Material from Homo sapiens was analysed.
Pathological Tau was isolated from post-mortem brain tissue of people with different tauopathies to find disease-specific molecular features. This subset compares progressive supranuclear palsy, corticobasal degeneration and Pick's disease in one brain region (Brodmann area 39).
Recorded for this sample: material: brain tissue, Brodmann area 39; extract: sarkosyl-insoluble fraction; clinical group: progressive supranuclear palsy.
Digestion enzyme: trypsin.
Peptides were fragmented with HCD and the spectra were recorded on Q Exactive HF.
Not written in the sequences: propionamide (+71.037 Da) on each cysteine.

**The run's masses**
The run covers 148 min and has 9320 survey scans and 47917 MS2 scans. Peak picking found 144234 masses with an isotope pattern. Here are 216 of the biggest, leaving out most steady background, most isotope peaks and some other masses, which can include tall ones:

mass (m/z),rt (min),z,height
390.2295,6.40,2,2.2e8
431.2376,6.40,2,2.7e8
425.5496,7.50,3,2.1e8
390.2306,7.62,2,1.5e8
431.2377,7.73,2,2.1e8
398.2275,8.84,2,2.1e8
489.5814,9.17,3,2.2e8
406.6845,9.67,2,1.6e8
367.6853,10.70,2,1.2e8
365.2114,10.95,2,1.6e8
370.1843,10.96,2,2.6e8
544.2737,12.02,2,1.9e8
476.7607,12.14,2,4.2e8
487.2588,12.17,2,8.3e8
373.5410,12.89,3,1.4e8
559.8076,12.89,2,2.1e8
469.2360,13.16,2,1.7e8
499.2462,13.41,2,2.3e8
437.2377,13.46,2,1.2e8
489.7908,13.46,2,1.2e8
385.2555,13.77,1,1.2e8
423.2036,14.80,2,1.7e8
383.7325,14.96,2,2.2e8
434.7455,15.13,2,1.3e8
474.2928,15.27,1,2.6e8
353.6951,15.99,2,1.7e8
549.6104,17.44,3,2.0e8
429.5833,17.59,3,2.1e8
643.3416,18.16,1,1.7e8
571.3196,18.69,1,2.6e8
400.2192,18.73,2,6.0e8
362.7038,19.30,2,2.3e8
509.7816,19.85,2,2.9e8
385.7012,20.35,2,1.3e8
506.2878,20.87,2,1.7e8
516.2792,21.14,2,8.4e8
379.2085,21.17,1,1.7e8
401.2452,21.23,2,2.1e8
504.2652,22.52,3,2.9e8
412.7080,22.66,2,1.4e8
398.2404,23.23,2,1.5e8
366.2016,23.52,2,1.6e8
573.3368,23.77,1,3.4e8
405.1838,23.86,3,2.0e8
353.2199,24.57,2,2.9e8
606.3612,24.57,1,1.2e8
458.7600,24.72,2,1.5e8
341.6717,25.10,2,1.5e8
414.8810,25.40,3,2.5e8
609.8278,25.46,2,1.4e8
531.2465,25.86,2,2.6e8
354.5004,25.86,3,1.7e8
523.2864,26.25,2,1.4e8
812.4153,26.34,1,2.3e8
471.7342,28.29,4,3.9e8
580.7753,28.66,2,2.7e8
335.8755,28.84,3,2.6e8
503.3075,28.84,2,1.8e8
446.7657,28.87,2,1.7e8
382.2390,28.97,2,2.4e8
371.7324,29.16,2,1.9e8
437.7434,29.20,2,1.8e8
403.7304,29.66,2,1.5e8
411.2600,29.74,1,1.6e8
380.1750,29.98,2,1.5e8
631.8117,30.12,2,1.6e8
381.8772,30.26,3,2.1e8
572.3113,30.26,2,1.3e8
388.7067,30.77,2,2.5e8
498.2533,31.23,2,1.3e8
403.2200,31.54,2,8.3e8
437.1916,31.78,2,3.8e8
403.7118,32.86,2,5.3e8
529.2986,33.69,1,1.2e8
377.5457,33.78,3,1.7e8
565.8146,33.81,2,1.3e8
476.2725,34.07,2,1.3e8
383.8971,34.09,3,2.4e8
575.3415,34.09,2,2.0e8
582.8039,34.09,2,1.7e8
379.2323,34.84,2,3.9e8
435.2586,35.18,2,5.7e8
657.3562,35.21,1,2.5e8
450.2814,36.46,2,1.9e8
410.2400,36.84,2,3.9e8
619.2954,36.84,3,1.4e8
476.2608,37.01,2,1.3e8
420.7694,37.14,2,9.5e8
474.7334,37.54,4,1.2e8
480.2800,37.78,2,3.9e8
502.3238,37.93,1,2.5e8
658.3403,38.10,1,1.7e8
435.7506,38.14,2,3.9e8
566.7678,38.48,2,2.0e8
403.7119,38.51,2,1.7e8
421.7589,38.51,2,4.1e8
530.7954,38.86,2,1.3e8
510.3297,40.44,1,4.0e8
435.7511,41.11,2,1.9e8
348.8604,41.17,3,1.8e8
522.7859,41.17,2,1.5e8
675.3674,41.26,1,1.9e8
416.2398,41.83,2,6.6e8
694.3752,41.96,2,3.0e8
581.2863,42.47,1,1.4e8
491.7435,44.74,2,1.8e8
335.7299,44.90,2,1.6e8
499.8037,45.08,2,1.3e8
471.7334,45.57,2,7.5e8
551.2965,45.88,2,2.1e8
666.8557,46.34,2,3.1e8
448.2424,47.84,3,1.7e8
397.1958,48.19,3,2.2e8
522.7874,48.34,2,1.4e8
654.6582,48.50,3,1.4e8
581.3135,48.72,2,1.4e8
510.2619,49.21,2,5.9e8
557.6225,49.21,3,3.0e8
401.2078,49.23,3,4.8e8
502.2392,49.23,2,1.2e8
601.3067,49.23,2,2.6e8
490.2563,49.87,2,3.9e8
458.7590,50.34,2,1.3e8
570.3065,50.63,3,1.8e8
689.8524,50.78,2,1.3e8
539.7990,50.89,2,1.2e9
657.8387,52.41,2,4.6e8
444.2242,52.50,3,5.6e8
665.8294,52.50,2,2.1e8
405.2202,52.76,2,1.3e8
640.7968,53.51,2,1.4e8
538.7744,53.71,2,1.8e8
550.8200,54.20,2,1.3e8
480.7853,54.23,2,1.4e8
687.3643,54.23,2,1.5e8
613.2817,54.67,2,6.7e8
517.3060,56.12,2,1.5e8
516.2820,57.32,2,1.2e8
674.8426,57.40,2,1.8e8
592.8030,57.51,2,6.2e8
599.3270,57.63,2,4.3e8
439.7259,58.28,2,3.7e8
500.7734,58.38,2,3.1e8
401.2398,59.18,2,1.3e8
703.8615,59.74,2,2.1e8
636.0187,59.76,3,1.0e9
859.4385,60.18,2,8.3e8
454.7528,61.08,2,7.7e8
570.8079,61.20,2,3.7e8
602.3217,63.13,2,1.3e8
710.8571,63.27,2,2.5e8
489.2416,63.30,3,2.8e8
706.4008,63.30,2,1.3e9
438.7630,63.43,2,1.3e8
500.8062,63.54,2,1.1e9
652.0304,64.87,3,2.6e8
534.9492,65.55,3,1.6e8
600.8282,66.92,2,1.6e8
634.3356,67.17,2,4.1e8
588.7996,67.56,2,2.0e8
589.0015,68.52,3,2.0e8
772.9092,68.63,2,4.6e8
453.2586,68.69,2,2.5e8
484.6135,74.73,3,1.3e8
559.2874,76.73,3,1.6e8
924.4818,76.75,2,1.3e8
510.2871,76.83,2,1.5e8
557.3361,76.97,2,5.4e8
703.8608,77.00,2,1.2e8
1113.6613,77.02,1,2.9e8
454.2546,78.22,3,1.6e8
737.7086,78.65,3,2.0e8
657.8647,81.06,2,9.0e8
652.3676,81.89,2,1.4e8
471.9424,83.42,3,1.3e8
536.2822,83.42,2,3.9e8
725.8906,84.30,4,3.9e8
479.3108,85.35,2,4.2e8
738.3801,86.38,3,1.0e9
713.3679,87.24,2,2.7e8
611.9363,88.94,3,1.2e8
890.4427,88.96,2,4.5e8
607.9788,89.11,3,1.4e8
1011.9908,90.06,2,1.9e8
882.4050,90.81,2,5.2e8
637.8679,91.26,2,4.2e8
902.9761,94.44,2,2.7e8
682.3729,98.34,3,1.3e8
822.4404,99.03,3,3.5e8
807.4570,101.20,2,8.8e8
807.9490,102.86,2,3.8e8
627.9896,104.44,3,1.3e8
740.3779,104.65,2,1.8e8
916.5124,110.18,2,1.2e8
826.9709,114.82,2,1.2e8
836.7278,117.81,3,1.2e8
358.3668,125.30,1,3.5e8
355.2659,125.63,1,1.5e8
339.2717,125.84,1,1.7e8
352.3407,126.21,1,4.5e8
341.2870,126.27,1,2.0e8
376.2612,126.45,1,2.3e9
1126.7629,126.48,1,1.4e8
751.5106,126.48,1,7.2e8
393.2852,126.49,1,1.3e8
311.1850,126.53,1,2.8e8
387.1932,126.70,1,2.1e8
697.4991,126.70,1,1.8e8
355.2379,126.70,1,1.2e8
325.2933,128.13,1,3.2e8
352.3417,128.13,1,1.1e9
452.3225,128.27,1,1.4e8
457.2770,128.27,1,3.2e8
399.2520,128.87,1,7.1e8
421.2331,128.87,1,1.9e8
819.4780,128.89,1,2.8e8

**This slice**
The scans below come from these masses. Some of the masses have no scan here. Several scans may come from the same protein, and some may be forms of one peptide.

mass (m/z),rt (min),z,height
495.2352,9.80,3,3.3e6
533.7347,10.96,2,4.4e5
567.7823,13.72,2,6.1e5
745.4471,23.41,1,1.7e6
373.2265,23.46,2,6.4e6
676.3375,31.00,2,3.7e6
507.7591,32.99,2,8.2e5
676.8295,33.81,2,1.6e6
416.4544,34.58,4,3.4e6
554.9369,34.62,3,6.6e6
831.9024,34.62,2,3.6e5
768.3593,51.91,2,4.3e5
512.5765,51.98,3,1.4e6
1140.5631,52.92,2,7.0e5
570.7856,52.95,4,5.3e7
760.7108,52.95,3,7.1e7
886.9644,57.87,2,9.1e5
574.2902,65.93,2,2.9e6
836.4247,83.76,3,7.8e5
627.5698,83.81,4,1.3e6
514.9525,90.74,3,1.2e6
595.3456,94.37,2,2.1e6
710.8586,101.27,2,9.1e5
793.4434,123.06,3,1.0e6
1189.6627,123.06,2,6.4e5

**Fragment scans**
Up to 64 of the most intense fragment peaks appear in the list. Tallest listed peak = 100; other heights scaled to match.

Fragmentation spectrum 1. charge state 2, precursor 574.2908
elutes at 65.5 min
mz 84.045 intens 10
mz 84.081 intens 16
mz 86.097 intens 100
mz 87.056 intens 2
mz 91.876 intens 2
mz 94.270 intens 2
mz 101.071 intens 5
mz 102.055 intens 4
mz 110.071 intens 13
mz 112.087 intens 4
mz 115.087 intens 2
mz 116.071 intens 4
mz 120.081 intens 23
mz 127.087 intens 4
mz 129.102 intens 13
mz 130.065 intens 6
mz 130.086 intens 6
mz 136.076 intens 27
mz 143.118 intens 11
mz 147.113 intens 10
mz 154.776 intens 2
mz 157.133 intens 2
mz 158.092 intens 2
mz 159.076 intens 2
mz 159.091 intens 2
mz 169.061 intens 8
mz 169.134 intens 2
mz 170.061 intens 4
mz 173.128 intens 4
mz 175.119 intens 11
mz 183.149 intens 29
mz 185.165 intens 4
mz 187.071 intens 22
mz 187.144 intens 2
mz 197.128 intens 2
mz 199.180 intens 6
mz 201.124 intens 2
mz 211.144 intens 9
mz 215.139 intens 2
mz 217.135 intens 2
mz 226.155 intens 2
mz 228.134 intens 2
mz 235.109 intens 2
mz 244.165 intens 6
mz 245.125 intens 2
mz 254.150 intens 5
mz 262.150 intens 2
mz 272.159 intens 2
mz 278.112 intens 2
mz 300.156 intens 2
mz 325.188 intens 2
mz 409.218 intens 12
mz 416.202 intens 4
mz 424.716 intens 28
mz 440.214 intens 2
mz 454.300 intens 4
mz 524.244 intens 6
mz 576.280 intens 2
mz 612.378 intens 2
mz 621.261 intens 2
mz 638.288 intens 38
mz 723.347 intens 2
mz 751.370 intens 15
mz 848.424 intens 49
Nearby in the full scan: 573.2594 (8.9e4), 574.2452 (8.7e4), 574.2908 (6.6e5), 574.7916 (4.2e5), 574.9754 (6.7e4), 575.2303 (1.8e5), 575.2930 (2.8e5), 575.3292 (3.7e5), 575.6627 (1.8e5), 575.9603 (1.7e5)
Top candidate: EGLPINDFSR [secure]
Protein: Malate dehydrogenase, cytoplasmic (MDH1, P40925)
Fragment assignments: 86.10 [immonium L/I], 848.42 [y7+], 638.29 [y5+], 183.15 [internal LP-CO], 424.72 [y7++], 120.08 [immonium F], 187.07 [b2+], 751.37 [y6+], 409.22 [y3+], 175.12 [y1+], 84.05 [immonium E-H2O], 211.14 [internal LP], 169.06 [b2-H2O+], 524.24 [y4+], 102.06 [a1+], 416.20 [y7-NH3++], 112.09 [immonium R-NH3], 300.16 [b3+], 159.08 [a2+], 87.06 [immonium N], 325.19 [internal PIN], 621.26 [y5-NH3+], 158.09 [y1-NH3+], 235.11 [internal FS], 262.15 [y2+], 440.21 [internal PIND], 228.13 [internal IN], 272.16 [a3+], 245.13 [y2-NH3+]

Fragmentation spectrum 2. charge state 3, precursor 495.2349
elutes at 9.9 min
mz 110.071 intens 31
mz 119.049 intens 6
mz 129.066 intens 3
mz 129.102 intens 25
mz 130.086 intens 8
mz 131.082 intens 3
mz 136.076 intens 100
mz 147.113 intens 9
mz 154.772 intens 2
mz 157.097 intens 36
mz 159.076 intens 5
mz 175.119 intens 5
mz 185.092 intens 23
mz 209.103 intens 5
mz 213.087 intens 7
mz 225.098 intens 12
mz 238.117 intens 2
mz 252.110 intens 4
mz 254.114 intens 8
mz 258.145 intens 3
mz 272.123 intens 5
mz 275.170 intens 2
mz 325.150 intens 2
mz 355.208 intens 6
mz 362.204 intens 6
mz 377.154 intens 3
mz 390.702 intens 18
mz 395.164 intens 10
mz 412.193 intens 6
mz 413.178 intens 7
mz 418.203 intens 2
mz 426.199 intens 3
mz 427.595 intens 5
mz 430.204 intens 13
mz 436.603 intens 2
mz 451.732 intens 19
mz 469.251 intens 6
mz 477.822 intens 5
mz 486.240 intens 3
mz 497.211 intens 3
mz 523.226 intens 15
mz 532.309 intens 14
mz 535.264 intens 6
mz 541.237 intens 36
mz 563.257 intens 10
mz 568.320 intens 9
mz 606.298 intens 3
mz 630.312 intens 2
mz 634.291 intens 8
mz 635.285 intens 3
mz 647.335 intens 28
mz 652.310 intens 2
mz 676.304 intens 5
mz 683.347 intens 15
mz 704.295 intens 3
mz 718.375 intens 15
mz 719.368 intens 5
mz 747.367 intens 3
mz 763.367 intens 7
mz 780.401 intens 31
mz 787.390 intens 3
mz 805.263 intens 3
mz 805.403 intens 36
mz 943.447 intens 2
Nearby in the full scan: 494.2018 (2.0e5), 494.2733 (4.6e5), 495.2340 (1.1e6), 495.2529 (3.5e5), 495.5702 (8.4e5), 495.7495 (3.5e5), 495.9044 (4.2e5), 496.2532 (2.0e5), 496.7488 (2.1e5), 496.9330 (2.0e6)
Top candidate: HSSTQYPDVNHAK [secure]
Protein: Malate dehydrogenase, cytoplasmic (MDH1, P40925)
Fragment assignments: 136.08 [immonium Y], 541.24 [b5+], 110.07 [immonium H], 780.40 [y7+], 129.10 [y1-H2O+], 185.09 [internal PD-CO], 390.70 [y7++], 683.35 [y6+], 523.23 [b5-H2O+], 225.10 [b2+], 563.26 [internal PDVNH], 395.16 [b4-H2O+], 147.11 [y1+], 568.32 [y5+], 634.29 [internal PDVNHA], 130.09 [y1-NH3+], 213.09 [internal PD], 763.37 [y7-NH3+], 413.18 [b4+], 355.21 [y3+], 469.25 [y4+], 209.10 [internal HA], 676.30 [a6+], 252.11 [internal NH], 704.30 [b6+], 426.20 [internal PDVN]

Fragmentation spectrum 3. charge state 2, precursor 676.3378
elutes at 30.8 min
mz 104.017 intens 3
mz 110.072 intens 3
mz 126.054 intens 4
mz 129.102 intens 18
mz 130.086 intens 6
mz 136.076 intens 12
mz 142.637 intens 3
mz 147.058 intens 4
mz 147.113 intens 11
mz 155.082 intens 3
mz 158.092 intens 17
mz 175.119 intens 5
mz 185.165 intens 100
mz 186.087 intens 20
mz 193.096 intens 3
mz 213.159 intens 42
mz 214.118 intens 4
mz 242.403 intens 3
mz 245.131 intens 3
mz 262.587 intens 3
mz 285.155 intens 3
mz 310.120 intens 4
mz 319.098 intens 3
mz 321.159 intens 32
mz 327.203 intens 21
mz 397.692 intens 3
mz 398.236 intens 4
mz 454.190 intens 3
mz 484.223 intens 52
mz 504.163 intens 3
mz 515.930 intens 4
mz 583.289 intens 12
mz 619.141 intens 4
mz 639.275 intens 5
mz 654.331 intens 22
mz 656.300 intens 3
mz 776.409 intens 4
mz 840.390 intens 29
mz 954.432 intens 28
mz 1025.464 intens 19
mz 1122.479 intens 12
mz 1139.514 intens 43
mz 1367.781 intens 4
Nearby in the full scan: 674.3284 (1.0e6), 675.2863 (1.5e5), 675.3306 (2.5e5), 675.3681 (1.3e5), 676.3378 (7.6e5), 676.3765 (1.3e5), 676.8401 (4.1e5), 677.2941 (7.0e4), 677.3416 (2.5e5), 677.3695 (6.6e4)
Top candidate: LVNANGEAVYCK [secure]
Protein: Catalase (CAT, P04040)
Fragment assignments: 185.17 [a2+], 484.22 [y3+], 1139.51 [y10+], 213.16 [b2+], 321.16 [y2+], 840.39 [y7+], 954.43 [y8+], 654.33 [y5+], 327.20 [b3+], 186.09 [internal NA], 1025.46 [y9+], 129.10 [y1-H2O+], 158.09 [internal NA-CO], 583.29 [y4+], 1122.48 [y10-NH3+], 136.08 [immonium Y], 147.11 [y1+], 130.09 [y1-NH3+], 214.12 [internal VN], 398.24 [b4+], 285.16 [internal VNA]

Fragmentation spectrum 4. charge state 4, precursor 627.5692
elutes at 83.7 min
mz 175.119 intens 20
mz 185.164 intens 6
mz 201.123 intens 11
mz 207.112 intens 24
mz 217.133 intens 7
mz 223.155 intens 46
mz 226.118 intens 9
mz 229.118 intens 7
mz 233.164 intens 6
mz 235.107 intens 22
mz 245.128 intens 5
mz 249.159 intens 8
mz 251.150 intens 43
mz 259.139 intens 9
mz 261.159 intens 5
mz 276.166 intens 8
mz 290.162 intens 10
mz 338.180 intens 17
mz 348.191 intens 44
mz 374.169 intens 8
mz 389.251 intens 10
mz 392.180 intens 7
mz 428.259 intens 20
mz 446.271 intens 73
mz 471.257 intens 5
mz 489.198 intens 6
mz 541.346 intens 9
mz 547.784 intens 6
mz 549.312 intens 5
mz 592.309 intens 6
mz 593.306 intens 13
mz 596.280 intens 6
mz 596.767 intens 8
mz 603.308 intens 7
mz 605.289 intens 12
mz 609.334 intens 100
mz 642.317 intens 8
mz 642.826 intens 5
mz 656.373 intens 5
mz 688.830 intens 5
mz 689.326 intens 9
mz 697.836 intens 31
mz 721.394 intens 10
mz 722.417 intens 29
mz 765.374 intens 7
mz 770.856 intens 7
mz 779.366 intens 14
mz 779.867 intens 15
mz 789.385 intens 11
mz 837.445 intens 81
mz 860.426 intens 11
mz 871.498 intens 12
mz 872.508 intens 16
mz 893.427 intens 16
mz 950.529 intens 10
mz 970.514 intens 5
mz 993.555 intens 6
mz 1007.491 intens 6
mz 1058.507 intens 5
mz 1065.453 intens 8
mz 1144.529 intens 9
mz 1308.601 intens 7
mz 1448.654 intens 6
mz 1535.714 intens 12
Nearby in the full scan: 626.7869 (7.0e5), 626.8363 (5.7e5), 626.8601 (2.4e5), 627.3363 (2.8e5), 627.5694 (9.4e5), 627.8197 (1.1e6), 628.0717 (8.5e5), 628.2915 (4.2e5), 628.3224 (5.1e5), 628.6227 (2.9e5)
Top candidate: HISPSAKPFEN[Deamidated]GQYLDIYGITR [probable]
Protein: Neuronal growth regulator 1 (NEGR1, Q7Z3B1)
Fragment assignments: 609.33 [y5+], 837.45 [y7+], 446.27 [y4+], 223.16 [a2+], 251.15 [b2+], 697.84 [b13++], 722.42 [y6+], 428.26 [y4-H2O+], 175.12 [y1+], 338.18 [b3+], 893.43 [b16++], 779.87 [b14++ iso1], 779.37 [b14++], 593.31 [b6+], 201.12 [internal IS], 721.39 [b7+], 950.53 [y8+], 389.25 [y3+], 259.14 [y2-NH3+], 689.33 [b13-NH3++], 276.17 [y2+], 374.17 [internal PFE], 229.12 [internal LD], 217.13 [internal PF-CO], 392.18 [internal YLD], 770.86 [b14-NH3++], 547.78 [b10++], 592.31 [y5-NH3+], 489.20 [internal PFEN[Deamidated]], 245.13 [internal PF], 688.83 [b13-H2O++]

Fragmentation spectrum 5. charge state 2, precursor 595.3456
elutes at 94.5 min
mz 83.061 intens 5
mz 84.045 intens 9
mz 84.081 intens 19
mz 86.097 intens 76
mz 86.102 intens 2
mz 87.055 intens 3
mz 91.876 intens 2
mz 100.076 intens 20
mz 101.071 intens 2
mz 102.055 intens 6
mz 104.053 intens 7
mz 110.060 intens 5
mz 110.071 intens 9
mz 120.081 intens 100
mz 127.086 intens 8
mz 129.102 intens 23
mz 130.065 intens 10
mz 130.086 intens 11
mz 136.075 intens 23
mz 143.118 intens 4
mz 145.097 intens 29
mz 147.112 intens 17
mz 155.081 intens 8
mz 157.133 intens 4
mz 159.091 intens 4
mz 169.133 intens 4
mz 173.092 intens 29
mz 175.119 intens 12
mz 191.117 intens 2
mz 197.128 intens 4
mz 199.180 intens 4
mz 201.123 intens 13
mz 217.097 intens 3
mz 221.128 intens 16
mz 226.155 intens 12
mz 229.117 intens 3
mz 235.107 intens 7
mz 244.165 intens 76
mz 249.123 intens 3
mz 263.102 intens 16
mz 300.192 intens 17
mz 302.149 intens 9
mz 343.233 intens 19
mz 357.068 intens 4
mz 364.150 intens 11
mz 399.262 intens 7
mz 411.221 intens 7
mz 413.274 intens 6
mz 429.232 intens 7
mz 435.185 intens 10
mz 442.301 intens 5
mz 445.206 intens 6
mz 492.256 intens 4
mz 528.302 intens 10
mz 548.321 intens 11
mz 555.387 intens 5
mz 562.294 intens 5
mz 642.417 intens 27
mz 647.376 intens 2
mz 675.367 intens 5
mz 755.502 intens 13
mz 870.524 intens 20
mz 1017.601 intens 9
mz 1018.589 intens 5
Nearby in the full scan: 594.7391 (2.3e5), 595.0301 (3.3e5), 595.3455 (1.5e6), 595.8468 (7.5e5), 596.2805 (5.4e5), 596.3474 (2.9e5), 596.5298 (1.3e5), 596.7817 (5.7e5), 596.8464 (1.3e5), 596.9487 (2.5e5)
Top candidate: ATFDISLVVPK [secure]
Protein: Puromycin-sensitive aminopeptidase (NPEPPS, P55786) (or a close relative)
Fragment assignments: 120.08 [immonium F], 244.17 [y2+], 86.10 [immonium L/I], 173.09 [b2+], 145.10 [a2+], 642.42 [y6+], 129.10 [y1-H2O+], 870.52 [y8+], 84.08 [immonium K-NH3], 343.23 [y3+], 300.19 [internal SLV], 147.11 [y1+], 221.13 [internal TF-CO], 263.10 [internal FD], 755.50 [y7+], 201.12 [internal IS], 226.16 [y2-H2O+], 364.15 [internal TFD], 130.09 [y1-NH3+], 435.19 [b4+], 1017.60 [y9+], 302.15 [b3-H2O+], 155.08 [b2-H2O+], 235.11 [internal FD-CO], 429.23 [internal DISL], 399.26 [internal SLVV], 413.27 [internal ISLV], 442.30 [y4+], 555.39 [y5+], 197.13 [internal VP], 169.13 [internal VP-CO], 249.12 [internal TF], 229.12 [internal DI]

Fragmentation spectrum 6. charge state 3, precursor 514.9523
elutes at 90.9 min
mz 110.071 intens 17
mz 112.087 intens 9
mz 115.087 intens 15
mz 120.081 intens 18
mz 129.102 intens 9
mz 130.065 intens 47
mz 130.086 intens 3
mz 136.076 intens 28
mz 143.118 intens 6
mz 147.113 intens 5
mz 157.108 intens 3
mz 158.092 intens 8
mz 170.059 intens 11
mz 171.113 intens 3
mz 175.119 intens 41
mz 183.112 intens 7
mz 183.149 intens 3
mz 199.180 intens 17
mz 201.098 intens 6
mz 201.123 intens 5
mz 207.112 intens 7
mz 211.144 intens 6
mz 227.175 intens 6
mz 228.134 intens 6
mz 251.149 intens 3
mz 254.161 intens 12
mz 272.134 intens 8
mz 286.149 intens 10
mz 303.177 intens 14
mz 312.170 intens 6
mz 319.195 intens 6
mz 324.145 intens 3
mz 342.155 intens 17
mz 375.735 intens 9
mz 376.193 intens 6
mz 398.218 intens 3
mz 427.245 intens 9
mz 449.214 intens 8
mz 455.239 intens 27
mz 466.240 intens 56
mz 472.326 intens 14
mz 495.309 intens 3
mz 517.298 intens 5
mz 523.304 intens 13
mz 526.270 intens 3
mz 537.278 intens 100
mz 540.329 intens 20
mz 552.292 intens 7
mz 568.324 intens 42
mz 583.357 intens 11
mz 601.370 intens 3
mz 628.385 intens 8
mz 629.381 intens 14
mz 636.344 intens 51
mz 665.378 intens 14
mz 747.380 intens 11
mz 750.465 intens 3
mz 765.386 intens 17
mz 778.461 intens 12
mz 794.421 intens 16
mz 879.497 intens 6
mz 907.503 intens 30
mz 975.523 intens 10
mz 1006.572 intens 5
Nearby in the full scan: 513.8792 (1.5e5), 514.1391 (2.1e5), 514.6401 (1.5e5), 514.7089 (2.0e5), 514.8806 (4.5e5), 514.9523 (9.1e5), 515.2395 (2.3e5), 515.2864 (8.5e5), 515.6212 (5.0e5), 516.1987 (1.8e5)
Top candidate: LGFHLPLEVAYQR [secure]
Protein: Plectin (PLEC, Q15149)
Fragment assignments: 537.28 [y4+], 466.24 [y3+], 636.34 [y5+], 568.32 [b5+], 175.12 [y1+], 907.50 [b8+], 136.08 [immonium Y], 455.24 [b4+], 540.33 [a5+], 120.08 [immonium F], 342.16 [internal GFH], 765.39 [y6+], 110.07 [immonium H], 303.18 [y2+], 665.38 [b6+], 778.46 [b7+], 747.38 [y6-H2O+], 975.52 [y8+], 286.15 [y2-NH3+], 427.25 [a4+], 112.09 [immonium R-NH3], 449.21 [y3-NH3+], 158.09 [y1-NH3+], 211.14 [internal LP], 143.12 [a2+], 1006.57 [b9+], 251.15 [internal HL], 398.22 [internal FHL], 183.15 [internal LP-CO], 171.11 [b2+], 750.47 [a7+], 157.11 [y1-H2O+]

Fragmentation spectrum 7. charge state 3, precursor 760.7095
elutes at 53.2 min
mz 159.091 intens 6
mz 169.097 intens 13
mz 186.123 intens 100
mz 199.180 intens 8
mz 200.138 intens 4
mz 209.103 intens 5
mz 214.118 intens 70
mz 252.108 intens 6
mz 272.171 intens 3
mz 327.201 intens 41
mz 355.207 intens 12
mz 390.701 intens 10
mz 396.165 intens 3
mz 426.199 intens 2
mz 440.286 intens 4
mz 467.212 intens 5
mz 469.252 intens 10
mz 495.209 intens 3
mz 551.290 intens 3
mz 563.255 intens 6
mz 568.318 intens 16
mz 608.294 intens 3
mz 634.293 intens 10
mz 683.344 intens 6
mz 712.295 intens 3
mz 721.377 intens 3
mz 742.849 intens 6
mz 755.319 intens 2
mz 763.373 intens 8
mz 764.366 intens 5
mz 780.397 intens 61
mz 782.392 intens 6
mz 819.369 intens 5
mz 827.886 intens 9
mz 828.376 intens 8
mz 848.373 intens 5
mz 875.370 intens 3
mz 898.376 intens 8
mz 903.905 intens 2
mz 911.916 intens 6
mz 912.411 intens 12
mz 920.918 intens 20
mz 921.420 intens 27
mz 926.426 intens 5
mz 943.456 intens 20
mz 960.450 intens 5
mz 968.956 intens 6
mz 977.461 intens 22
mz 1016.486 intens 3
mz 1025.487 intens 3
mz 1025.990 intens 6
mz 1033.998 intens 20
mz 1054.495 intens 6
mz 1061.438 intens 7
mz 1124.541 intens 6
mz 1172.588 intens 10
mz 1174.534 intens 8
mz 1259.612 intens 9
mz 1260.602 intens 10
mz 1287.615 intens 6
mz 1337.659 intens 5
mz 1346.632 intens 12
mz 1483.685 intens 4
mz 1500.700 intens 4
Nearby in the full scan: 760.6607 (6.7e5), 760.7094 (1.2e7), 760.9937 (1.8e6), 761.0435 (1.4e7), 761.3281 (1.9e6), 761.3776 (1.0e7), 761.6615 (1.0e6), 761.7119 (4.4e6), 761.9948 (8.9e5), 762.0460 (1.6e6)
Relative to scan 2, this peptide measures about 796.42 Da heavier. Recurring here: scan 2's y3+, y4+, y5+, y6+, y7+ and y7++. Shifted by that mass: scan 2's b5+ to 1337.66 (b12+ here), b6+ to 1500.70 (b13+ here).
Top candidate: NVIIWGNHSSTQYPDVNHAK [secure]
Protein: Malate dehydrogenase, cytoplasmic (MDH1, P40925)
Fragment assignments: 186.12 [a2+], 214.12 [b2+], 780.40 [y7+], 327.20 [b3+], 921.42 [y16++ iso1], 977.46 [y17++], 1034.00 [y18++], 943.46 [y8+], 920.92 [y16++], 568.32 [y5+], 912.41 [y16-NH3++], 1346.63 [y12+], 355.21 [y3+], 634.29 [internal PDVNHA], 390.70 [y7++], 469.25 [y4+], 1259.61 [y11+], 827.89 [y15++], 763.37 [y7-NH3+], 1025.99 [y18-NH3++ iso1], 968.96 [y17-NH3++], 563.26 [internal PDVNH], 252.11 [internal NH], 159.09 [immonium W], 1054.50 [y9-NH3+], 683.34 [y6+], 911.92 [y16-H2O++], 1337.66 [b12+], 209.10 [internal HA], 819.37 [y15-NH3++], 926.43 [y8-NH3+], 1500.70 [b13+], 440.29 [b4+], 200.14 [y2-H2O+], 1483.69 [y13+], 495.21 [internal WGNH], 1025.49 [y18-NH3++], 551.29 [y5-NH3+], 426.20 [internal PDVN]

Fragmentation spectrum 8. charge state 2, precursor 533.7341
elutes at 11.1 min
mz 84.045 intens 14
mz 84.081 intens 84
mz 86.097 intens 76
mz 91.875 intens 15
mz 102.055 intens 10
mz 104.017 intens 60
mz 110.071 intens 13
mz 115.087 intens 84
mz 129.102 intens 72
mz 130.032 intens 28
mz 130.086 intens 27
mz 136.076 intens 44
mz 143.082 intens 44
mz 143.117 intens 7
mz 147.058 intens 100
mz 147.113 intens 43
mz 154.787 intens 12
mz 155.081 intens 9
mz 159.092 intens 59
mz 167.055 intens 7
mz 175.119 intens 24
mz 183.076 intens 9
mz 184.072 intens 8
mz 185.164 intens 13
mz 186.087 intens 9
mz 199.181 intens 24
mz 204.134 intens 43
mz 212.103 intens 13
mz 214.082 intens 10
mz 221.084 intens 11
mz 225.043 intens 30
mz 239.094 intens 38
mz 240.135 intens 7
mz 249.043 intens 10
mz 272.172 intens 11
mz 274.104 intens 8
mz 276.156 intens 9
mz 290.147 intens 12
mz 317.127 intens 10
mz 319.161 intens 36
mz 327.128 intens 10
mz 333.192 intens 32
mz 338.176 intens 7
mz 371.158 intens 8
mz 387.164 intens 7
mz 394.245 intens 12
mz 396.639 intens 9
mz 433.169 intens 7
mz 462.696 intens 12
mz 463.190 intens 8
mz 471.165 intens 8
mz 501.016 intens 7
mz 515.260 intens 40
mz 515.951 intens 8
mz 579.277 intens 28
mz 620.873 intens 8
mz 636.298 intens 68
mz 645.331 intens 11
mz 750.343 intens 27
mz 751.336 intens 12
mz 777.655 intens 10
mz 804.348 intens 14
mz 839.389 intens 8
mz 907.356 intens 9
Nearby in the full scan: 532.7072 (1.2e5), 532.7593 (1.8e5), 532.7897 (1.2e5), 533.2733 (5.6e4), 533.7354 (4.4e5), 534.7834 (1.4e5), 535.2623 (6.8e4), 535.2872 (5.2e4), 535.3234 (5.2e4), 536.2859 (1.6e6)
Top candidate: AACNGPYDGK [secure]
Protein: Isoform 2 of Glyoxalase domain-containing protein 4 (GLOD4, Q9HC38-2) (or a close relative)
Fragment assignments: 115.09 [a2+], 84.08 [immonium K-NH3], 129.10 [y1-H2O+], 636.30 [y6+], 143.08 [b2+], 136.08 [immonium Y], 204.13 [y2+], 147.11 [y1+], 319.16 [y3+], 579.28 [y5+], 130.09 [y1-NH3+], 750.34 [y7+], 462.70 [y8++], 317.13 [b3+], 907.36 [y8-NH3+], 471.17 [b5-NH3+], 433.17 [internal GPYD]

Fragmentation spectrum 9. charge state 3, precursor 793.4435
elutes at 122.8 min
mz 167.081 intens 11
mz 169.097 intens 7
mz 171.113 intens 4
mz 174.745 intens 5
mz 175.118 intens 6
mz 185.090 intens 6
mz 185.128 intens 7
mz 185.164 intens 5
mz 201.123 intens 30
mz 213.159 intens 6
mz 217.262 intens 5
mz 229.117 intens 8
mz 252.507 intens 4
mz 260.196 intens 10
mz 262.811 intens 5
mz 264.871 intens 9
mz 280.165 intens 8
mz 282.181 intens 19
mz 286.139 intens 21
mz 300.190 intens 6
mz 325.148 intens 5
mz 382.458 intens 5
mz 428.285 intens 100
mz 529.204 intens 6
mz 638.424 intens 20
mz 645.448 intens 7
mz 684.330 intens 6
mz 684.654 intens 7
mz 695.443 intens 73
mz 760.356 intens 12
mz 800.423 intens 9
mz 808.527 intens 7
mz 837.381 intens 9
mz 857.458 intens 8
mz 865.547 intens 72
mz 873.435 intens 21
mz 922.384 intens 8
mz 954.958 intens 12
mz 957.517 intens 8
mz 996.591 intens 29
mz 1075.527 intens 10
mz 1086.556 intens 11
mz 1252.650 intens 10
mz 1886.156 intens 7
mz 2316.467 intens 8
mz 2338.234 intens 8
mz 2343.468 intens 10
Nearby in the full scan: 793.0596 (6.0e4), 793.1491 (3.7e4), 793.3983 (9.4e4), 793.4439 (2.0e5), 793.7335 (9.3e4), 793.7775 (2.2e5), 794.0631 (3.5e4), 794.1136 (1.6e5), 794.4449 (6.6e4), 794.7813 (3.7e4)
Top candidate: IVSWSQVGVEPSIMGIGPIPAIK [secure]
Protein: Acetyl-CoA acetyltransferase, cytosolic (ACAT2, Q9BWD1)
Fragment assignments: 428.29 [y4+], 695.44 [y7+], 865.55 [y9+], 201.12 [internal SI], 996.59 [y10+], 286.14 [internal GVE], 638.42 [y6+], 282.18 [b3-H2O+], 167.08 [internal PS-H2O], 260.20 [y2+], 800.42 [b7+], 229.12 [internal VE], 808.53 [y8+], 169.10 [internal PA], 185.13 [internal AI], 684.33 [b6-NH3+], 185.09 [internal PS], 300.19 [b3+], 213.16 [b2+], 185.16 [a2+], 171.11 [internal GI]

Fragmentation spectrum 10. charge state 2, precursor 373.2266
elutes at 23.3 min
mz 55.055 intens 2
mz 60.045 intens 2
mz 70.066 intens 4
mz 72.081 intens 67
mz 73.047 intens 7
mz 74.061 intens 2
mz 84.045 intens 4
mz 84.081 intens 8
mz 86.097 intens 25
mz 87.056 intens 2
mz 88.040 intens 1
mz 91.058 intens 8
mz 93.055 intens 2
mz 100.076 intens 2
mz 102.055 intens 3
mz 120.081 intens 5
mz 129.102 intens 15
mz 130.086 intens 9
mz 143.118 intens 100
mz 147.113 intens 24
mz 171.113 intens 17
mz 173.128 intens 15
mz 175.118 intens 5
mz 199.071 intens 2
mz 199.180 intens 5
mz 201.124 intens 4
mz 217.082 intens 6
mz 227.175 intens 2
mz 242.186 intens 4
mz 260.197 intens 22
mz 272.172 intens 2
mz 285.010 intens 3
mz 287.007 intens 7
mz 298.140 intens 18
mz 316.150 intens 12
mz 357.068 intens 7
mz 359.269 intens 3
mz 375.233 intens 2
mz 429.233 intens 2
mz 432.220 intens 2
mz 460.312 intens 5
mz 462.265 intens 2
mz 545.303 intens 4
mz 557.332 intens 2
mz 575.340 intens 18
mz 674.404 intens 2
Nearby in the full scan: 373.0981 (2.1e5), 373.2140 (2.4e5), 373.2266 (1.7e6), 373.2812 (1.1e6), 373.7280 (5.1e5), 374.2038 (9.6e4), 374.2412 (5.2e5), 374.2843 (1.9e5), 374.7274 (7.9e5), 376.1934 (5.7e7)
Top candidate: AVDTVLK [secure]
Protein: Glycerophosphocholine cholinephosphodiesterase ENPP6 (ENPP6, Q6UWR7)
Fragment assignments: 143.12 [a2+], 72.08 [immonium V], 86.10 [immonium L/I], 147.11 [y1+], 260.20 [y2+], 298.14 [internal VDT-H2O], 575.34 [y5+], 171.11 [b2+], 129.10 [y1-H2O+], 173.13 [internal TV-CO], 316.15 [internal VDT], 130.09 [y1-NH3+], 84.08 [immonium K-NH3], 217.08 [internal DT], 460.31 [y4+], 201.12 [internal TV], 242.19 [y2-H2O+], 199.07 [internal DT-H2O], 557.33 [y5-H2O+], 674.40 [y6+], 74.06 [immonium T], 429.23 [internal DTVL], 88.04 [immonium D]

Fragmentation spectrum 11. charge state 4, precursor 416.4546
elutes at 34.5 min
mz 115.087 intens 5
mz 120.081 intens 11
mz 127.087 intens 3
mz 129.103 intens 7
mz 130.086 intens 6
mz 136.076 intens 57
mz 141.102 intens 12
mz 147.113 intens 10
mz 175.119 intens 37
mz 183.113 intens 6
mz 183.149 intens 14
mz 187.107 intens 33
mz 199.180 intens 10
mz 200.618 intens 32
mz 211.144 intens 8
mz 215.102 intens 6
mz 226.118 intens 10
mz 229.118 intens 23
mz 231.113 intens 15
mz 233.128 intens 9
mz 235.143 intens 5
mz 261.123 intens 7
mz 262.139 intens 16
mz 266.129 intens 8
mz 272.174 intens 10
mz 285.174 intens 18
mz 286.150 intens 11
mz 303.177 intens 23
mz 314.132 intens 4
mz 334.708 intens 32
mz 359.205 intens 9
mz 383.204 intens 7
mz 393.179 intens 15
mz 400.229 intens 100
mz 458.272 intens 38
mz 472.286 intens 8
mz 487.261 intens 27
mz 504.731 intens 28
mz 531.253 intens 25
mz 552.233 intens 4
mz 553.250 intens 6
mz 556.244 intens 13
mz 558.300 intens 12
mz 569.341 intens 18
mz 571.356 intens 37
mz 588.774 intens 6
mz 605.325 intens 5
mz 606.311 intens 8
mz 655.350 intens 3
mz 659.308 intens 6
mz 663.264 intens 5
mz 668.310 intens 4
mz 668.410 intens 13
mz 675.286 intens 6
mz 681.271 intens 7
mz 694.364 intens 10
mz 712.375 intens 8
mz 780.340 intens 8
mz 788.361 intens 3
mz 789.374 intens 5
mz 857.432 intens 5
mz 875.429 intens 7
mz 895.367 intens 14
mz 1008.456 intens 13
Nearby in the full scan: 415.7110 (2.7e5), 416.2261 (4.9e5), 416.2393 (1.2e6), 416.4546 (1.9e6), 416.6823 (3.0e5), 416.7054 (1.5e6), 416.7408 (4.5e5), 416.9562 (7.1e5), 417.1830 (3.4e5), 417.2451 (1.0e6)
Top candidate: IDVEGHHYGPASPQR [secure]
Protein: Glycerophosphocholine cholinephosphodiesterase ENPP6 (ENPP6, Q6UWR7)
Fragment assignments: 400.23 [y3+], 136.08 [immonium Y], 175.12 [y1+], 187.11 [internal DV-CO], 200.62 [y3++], 504.73 [b9++], 487.26 [y4+], 229.12 [b2+], 303.18 [y2+], 1008.46 [b9+], 558.30 [y5+], 286.15 [y2-NH3+], 694.36 [y7-H2O+], 226.12 [internal PQ], 712.38 [y7+], 383.20 [y3-NH3+], 875.43 [y8+], 659.31 [y12-H2O++], 588.77 [b11++], 553.25 [b10++], 215.10 [internal DV], 857.43 [y8-H2O+], 668.31 [y12++], 788.36 [b7+], 655.35 [y6+]
Apparently also in the isolation window: YPIVSPR, 2+, precursor 416.24. Ions: 261.12 [b2+], 272.17 [y2+], 359.21 [y3+], 458.27 [y4+], 571.36 [y5+], 668.41 [y6+]

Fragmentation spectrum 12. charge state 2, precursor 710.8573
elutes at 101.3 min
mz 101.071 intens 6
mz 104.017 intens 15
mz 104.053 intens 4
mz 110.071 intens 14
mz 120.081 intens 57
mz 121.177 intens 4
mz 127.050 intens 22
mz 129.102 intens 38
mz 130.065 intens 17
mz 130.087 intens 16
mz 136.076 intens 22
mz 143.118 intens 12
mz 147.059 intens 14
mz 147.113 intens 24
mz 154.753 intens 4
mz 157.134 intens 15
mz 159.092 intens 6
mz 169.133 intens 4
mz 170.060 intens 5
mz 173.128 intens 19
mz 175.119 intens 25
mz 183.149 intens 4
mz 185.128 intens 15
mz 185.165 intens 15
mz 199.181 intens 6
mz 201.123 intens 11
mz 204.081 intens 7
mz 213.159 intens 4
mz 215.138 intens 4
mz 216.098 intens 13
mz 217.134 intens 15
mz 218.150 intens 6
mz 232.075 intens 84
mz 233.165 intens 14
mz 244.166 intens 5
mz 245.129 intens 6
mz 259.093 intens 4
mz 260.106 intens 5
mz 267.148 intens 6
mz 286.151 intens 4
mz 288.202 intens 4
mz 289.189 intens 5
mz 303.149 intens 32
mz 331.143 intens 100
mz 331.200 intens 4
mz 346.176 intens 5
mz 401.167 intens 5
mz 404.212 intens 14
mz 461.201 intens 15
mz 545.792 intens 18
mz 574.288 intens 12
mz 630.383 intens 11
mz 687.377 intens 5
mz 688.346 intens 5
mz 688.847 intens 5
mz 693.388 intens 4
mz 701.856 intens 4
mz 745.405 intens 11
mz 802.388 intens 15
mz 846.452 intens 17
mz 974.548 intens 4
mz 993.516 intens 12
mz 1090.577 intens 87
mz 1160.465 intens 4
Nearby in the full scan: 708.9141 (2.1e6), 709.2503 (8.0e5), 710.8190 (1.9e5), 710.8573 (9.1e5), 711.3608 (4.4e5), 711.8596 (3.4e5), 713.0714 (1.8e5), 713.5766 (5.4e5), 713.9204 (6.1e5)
Top candidate: CGVPFTDLLDAAK [probable]
Protein: AMP deaminase 2 (AMPD2, Q01433)
Fragment assignments: 331.14 [b3+], 1090.58 [y10+], 232.08 [b2+], 120.08 [immonium F], 129.10 [y1-H2O+], 303.15 [a3+], 147.11 [y1+], 545.79 [y10++], 846.45 [y8+], 130.09 [y1-NH3+], 217.13 [internal PF-CO], 461.20 [internal PFTD], 147.06 [a1+], 404.21 [y4+], 993.52 [y9+], 574.29 [internal PFTDL], 630.38 [y6+], 745.41 [y7+], 201.12 [y2-NH3+], 204.08 [a2+], 245.13 [internal PF], 218.15 [y2+], 289.19 [y3+], 346.18 [internal PFT], 701.86 [p-H2O++]

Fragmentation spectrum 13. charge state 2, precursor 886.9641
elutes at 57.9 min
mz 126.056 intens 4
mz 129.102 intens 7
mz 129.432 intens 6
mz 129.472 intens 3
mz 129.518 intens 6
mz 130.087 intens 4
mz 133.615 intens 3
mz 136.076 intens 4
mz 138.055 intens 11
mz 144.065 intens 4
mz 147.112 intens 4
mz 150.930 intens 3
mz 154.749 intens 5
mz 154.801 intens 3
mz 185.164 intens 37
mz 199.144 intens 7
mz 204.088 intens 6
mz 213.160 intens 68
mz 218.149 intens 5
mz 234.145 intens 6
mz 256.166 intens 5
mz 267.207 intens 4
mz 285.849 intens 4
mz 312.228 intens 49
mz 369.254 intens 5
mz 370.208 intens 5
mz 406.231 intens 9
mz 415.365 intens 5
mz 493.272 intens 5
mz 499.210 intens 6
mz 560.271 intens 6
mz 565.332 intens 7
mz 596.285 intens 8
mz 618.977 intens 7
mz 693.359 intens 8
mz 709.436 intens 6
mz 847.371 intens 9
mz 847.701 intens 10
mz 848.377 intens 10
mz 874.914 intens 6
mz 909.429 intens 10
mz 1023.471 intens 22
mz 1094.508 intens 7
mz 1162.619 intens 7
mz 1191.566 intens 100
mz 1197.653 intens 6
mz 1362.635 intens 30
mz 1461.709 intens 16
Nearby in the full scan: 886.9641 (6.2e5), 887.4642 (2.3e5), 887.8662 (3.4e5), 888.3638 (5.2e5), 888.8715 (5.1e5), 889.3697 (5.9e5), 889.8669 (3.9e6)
Top candidate: VIVVGNPANTN[Deamidated]CLTASK [probable]
Protein: Malate dehydrogenase, cytoplasmic (MDH1, P40925)
Fragment assignments: 1191.57 [y11+], 213.16 [b2+], 312.23 [b3+], 185.16 [a2+], 1362.64 [y13+], 1023.47 [y9+], 1461.71 [y14+], 909.43 [y8+], 406.23 [y4+], 596.29 [y11++], 693.36 [y6+], 129.10 [y1-H2O+], 565.33 [b6-NH3+], 199.14 [internal VV], 1094.51 [y10+], 234.15 [y2+], 256.17 [internal VVG], 370.21 [internal VVGN], 147.11 [y1+], 130.09 [y1-NH3+]

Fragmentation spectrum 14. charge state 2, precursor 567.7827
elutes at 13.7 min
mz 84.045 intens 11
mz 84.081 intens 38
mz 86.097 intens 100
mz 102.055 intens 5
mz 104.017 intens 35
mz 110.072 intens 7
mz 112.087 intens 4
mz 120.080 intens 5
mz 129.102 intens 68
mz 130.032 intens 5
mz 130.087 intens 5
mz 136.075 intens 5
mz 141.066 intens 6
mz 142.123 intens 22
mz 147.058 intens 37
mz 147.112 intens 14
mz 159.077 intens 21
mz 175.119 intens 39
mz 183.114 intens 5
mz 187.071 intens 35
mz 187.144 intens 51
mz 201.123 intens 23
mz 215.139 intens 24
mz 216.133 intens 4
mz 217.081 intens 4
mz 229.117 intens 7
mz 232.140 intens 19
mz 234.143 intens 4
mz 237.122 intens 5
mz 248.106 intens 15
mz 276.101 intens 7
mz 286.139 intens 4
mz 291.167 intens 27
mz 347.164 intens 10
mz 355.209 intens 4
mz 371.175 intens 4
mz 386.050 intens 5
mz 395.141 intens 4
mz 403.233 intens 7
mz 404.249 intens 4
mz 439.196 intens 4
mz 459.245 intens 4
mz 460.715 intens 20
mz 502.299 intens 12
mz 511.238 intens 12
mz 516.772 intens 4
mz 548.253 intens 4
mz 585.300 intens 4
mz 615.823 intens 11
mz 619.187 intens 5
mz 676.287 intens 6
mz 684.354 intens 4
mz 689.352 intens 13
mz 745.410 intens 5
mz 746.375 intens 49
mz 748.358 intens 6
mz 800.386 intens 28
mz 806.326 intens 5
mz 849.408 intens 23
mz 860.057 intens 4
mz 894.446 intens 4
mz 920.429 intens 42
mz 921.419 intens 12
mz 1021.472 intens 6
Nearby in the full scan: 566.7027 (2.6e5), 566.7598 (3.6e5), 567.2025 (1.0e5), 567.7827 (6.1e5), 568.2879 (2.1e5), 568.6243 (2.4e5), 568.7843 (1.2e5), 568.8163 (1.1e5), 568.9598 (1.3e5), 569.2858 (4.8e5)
Top candidate: ITCGGNNIGSK [secure]
Protein: Immunoglobulin lambda variable 3-9 (IGLV3-9, A0A075B6K5) (or a close relative)
Fragment assignments: 86.10 [immonium L/I], 129.10 [y1-H2O+], 187.14 [a2+], 746.38 [y8+], 920.43 [y9+], 84.08 [immonium K-NH3], 291.17 [y3+], 215.14 [b2+], 460.72 [y9++], 147.11 [y1+], 689.35 [y7+], 511.24 [y10++], 1021.47 [y10+], 130.09 [y1-NH3+], 234.14 [y2+], 404.25 [y4+], 216.13 [y2-H2O+], 371.18 [b3-H2O+]

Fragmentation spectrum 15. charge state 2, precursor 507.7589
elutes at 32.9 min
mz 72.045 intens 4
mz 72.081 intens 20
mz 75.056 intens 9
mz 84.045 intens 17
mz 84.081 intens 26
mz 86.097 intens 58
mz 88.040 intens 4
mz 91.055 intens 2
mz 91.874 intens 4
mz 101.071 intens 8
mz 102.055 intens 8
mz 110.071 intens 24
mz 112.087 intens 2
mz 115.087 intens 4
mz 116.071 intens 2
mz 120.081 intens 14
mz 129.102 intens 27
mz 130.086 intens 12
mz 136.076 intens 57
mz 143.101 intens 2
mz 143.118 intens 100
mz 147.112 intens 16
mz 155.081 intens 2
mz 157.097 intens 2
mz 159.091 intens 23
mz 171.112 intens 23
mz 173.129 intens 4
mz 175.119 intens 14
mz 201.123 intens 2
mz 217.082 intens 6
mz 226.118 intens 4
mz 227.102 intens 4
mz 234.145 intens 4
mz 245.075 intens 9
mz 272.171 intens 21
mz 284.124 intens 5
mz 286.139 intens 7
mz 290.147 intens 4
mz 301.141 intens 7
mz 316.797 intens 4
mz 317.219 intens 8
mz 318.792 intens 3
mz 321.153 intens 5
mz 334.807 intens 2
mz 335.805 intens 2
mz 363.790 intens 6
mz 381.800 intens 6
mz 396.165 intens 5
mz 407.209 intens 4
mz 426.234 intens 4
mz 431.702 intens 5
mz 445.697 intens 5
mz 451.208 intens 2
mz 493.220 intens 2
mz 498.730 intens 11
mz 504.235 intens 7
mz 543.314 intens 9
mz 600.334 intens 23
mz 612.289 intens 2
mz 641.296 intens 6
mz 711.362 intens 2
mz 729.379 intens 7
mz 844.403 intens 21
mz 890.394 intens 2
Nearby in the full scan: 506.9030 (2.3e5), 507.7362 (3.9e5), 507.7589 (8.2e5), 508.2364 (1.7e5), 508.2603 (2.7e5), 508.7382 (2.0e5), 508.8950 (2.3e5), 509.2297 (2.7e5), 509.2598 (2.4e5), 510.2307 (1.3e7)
Top candidate: GIDEGPEGLK [secure]
Protein: Glycerol-3-phosphate dehydrogenase 1-like protein (GPD1L, Q8N335)
Fragment assignments: 143.12 [a2+], 86.10 [immonium L/I], 129.10 [y1-H2O+], 84.08 [immonium K-NH3], 171.11 [b2+], 600.33 [y6+], 844.40 [y8+], 84.05 [immonium E-H2O], 147.11 [y1+], 130.09 [y1-NH3+], 543.31 [y5+], 245.08 [internal DE], 317.22 [y3+], 102.06 [immonium E], 729.38 [y7+], 286.14 [b3+], 217.08 [internal DE-CO], 284.12 [internal EGP], 227.10 [internal PE], 88.04 [immonium D], 711.36 [y7-H2O+], 155.08 [internal GP]

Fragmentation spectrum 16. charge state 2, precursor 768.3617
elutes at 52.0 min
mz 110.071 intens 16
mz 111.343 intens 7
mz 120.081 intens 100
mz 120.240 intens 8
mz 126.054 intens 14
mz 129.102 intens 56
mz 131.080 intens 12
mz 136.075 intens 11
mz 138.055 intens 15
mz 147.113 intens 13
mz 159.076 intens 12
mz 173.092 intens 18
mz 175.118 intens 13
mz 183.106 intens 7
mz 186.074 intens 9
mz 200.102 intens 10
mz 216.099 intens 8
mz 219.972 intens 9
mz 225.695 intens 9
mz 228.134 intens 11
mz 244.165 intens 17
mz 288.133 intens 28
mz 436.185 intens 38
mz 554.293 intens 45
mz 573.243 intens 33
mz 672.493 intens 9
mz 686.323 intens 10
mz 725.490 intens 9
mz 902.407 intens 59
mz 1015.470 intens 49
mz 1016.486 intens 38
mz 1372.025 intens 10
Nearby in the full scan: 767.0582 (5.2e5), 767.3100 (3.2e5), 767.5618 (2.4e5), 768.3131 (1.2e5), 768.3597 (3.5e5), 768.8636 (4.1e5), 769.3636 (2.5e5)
Top candidate: GTFSQLSELHCDK [secure]
Protein: Hemoglobin subunit delta (HBD, P02042) (or a close relative)
Fragment assignments: 120.08 [immonium F], 902.41 [y7+], 129.10 [y1-H2O+], 436.19 [y3+], 573.24 [y4+], 288.13 [b3-H2O+], 110.07 [immonium H], 147.11 [y1+], 159.08 [b2+], 131.08 [a2+], 686.32 [y5+], 216.10 [internal SQ]

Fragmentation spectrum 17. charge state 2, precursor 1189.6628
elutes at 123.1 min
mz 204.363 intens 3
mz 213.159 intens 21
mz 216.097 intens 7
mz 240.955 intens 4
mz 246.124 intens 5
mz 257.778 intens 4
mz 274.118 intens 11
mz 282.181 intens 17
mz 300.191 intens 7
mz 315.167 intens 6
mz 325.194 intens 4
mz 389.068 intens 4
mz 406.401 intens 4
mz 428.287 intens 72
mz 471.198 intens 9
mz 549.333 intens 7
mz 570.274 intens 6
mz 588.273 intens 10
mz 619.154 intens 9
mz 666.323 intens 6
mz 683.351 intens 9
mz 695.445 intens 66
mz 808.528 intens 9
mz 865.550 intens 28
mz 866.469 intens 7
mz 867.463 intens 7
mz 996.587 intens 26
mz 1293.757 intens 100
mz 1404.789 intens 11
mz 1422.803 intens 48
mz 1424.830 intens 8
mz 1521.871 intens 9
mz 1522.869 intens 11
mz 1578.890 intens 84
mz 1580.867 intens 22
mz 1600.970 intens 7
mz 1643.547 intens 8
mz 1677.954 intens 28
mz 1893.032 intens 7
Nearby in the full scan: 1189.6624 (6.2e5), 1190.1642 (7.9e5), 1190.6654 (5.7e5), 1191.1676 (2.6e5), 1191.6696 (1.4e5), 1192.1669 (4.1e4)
Same neutral mass as scan 9, at another charge and at about the same time. The peaks in common include scan 9's b2+, b3+, y4+, y7+, y8+, y9+ and y10+.
Top candidate: IVSWSQVGVEPSIMGIGPIPAIK [secure]
Protein: Acetyl-CoA acetyltransferase, cytosolic (ACAT2, Q9BWD1)
Fragment assignments: 1293.76 [y13+], 1578.89 [y16+], 428.29 [y4+], 695.45 [y7+], 1422.80 [y14+], 865.55 [y9+], 1677.95 [y17+], 996.59 [y10+], 213.16 [b2+], 282.18 [b3-H2O+], 274.12 [internal SW], 1404.79 [y14-H2O+], 1522.87 [y15+ iso1], 683.35 [b6-H2O+], 1521.87 [y15+], 808.53 [y8+], 216.10 [internal SQ], 300.19 [b3+], 1893.03 [y19+], 315.17 [internal SQV], 246.12 [internal SW-CO]

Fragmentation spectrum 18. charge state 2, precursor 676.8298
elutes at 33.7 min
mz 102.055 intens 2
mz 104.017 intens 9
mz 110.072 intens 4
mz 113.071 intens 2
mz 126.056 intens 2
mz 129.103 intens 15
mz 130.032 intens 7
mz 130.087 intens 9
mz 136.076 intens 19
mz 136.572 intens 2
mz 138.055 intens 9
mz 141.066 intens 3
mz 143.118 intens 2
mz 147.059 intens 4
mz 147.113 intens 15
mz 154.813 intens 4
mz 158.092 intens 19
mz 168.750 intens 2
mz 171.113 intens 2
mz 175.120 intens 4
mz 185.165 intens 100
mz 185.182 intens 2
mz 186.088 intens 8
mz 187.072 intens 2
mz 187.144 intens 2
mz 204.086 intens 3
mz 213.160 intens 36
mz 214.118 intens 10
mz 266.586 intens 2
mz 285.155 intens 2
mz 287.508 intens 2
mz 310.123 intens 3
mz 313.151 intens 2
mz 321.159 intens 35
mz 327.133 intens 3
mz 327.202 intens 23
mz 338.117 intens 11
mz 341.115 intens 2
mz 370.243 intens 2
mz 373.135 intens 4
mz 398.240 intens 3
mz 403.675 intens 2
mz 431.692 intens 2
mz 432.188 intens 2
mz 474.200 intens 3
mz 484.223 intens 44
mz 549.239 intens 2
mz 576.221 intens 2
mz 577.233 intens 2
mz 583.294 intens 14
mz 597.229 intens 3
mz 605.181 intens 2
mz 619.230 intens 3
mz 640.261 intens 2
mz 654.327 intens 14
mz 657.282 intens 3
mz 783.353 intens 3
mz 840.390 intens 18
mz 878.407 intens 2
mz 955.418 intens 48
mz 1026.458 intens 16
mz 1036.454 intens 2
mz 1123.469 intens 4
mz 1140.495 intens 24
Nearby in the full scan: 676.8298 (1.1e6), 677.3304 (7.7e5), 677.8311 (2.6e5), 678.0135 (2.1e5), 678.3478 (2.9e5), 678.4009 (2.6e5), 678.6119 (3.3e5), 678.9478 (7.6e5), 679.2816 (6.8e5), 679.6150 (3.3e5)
Against scan 3, the neutral mass is about 0.98 Da heavier. The peaks in common include scan 3's b3+, b4+, y1+, y2+, y3+, y4+, y5+ and y7+. Moved by the same mass: scan 3's y8+ to 955.42, y9+ to 1026.46, y10+ to 1140.50.
Top candidate: LVNAN[Deamidated]GEAVYCK [secure]
Protein: Catalase (CAT, P04040)
Fragment assignments: 185.17 [a2+], 955.42 [y8+], 484.22 [y3+], 213.16 [b2+], 321.16 [y2+], 1140.50 [y10+], 327.20 [b3+], 136.08 [immonium Y], 158.09 [internal NA-CO], 840.39 [y7+], 1026.46 [y9+], 129.10 [y1-H2O+], 147.11 [y1+], 654.33 [y5+], 583.29 [y4+], 338.12 [internal YC], 214.12 [internal VN], 130.09 [y1-NH3+], 186.09 [internal NA], 1123.47 [y10-NH3+], 373.14 [internal AN[Deamidated]GE], 310.12 [internal YC-CO], 398.24 [b4+], 187.07 [internal AN[Deamidated]], 370.24 [a4+], 285.16 [internal VNA], 143.12 [internal AV-CO], 102.06 [immonium E], 171.11 [internal AV]

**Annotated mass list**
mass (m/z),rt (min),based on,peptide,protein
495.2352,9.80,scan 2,HSSTQYPDVNHAK,MDH1
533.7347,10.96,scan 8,AACNGPYDGK,GLOD4 (or a close relative)
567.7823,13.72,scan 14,ITCGGNNIGSK,IGLV3-9 (or a close relative)
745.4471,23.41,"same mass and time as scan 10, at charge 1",AVDTVLK,ENPP6
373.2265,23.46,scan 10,AVDTVLK,ENPP6
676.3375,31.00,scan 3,LVNANGEAVYCK,CAT
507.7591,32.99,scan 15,GIDEGPEGLK,GPD1L
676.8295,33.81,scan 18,LVNAN[Deamidated]GEAVYCK,CAT
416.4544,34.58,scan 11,IDVEGHHYGPASPQR,ENPP6
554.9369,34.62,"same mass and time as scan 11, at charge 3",IDVEGHHYGPASPQR,ENPP6
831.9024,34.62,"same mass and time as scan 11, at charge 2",IDVEGHHYGPASPQR,ENPP6
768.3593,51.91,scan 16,GTFSQLSELHCDK,HBD (or a close relative)
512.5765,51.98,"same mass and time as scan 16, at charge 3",GTFSQLSELHCDK,HBD (or a close relative)
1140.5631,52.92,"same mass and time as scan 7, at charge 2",NVIIWGNHSSTQYPDVNHAK,MDH1
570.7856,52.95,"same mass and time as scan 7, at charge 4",NVIIWGNHSSTQYPDVNHAK,MDH1
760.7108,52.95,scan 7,NVIIWGNHSSTQYPDVNHAK,MDH1
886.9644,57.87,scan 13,VIVVGNPANTN[Deamidated]CLTASK,MDH1
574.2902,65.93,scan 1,EGLPINDFSR,MDH1
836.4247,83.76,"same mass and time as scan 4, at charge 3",HISPSAKPFEN[Deamidated]GQYLDIYGITR,NEGR1
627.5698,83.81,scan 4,HISPSAKPFEN[Deamidated]GQYLDIYGITR,NEGR1
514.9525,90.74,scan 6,LGFHLPLEVAYQR,PLEC
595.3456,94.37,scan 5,ATFDISLVVPK,NPEPPS (or a close relative)
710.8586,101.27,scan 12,CGVPFTDLLDAAK,AMPD2
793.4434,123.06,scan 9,IVSWSQVGVEPSIMGIGPIPAIK,ACAT2
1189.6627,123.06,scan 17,IVSWSQVGVEPSIMGIGPIPAIK,ACAT2

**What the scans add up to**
- Scans 1, 2, 7 and 13: 4 peptides of Malate dehydrogenase, cytoplasmic (MDH1, P40925). These scans cover residues 126-142, 180-199 and 301-310 of its 334 residues.
- Scans 10 and 11: 2 peptides of Glycerophosphocholine cholinephosphodiesterase ENPP6 (ENPP6, Q6UWR7). These scans cover residues 192-206 and 212-218 of its 440 residues.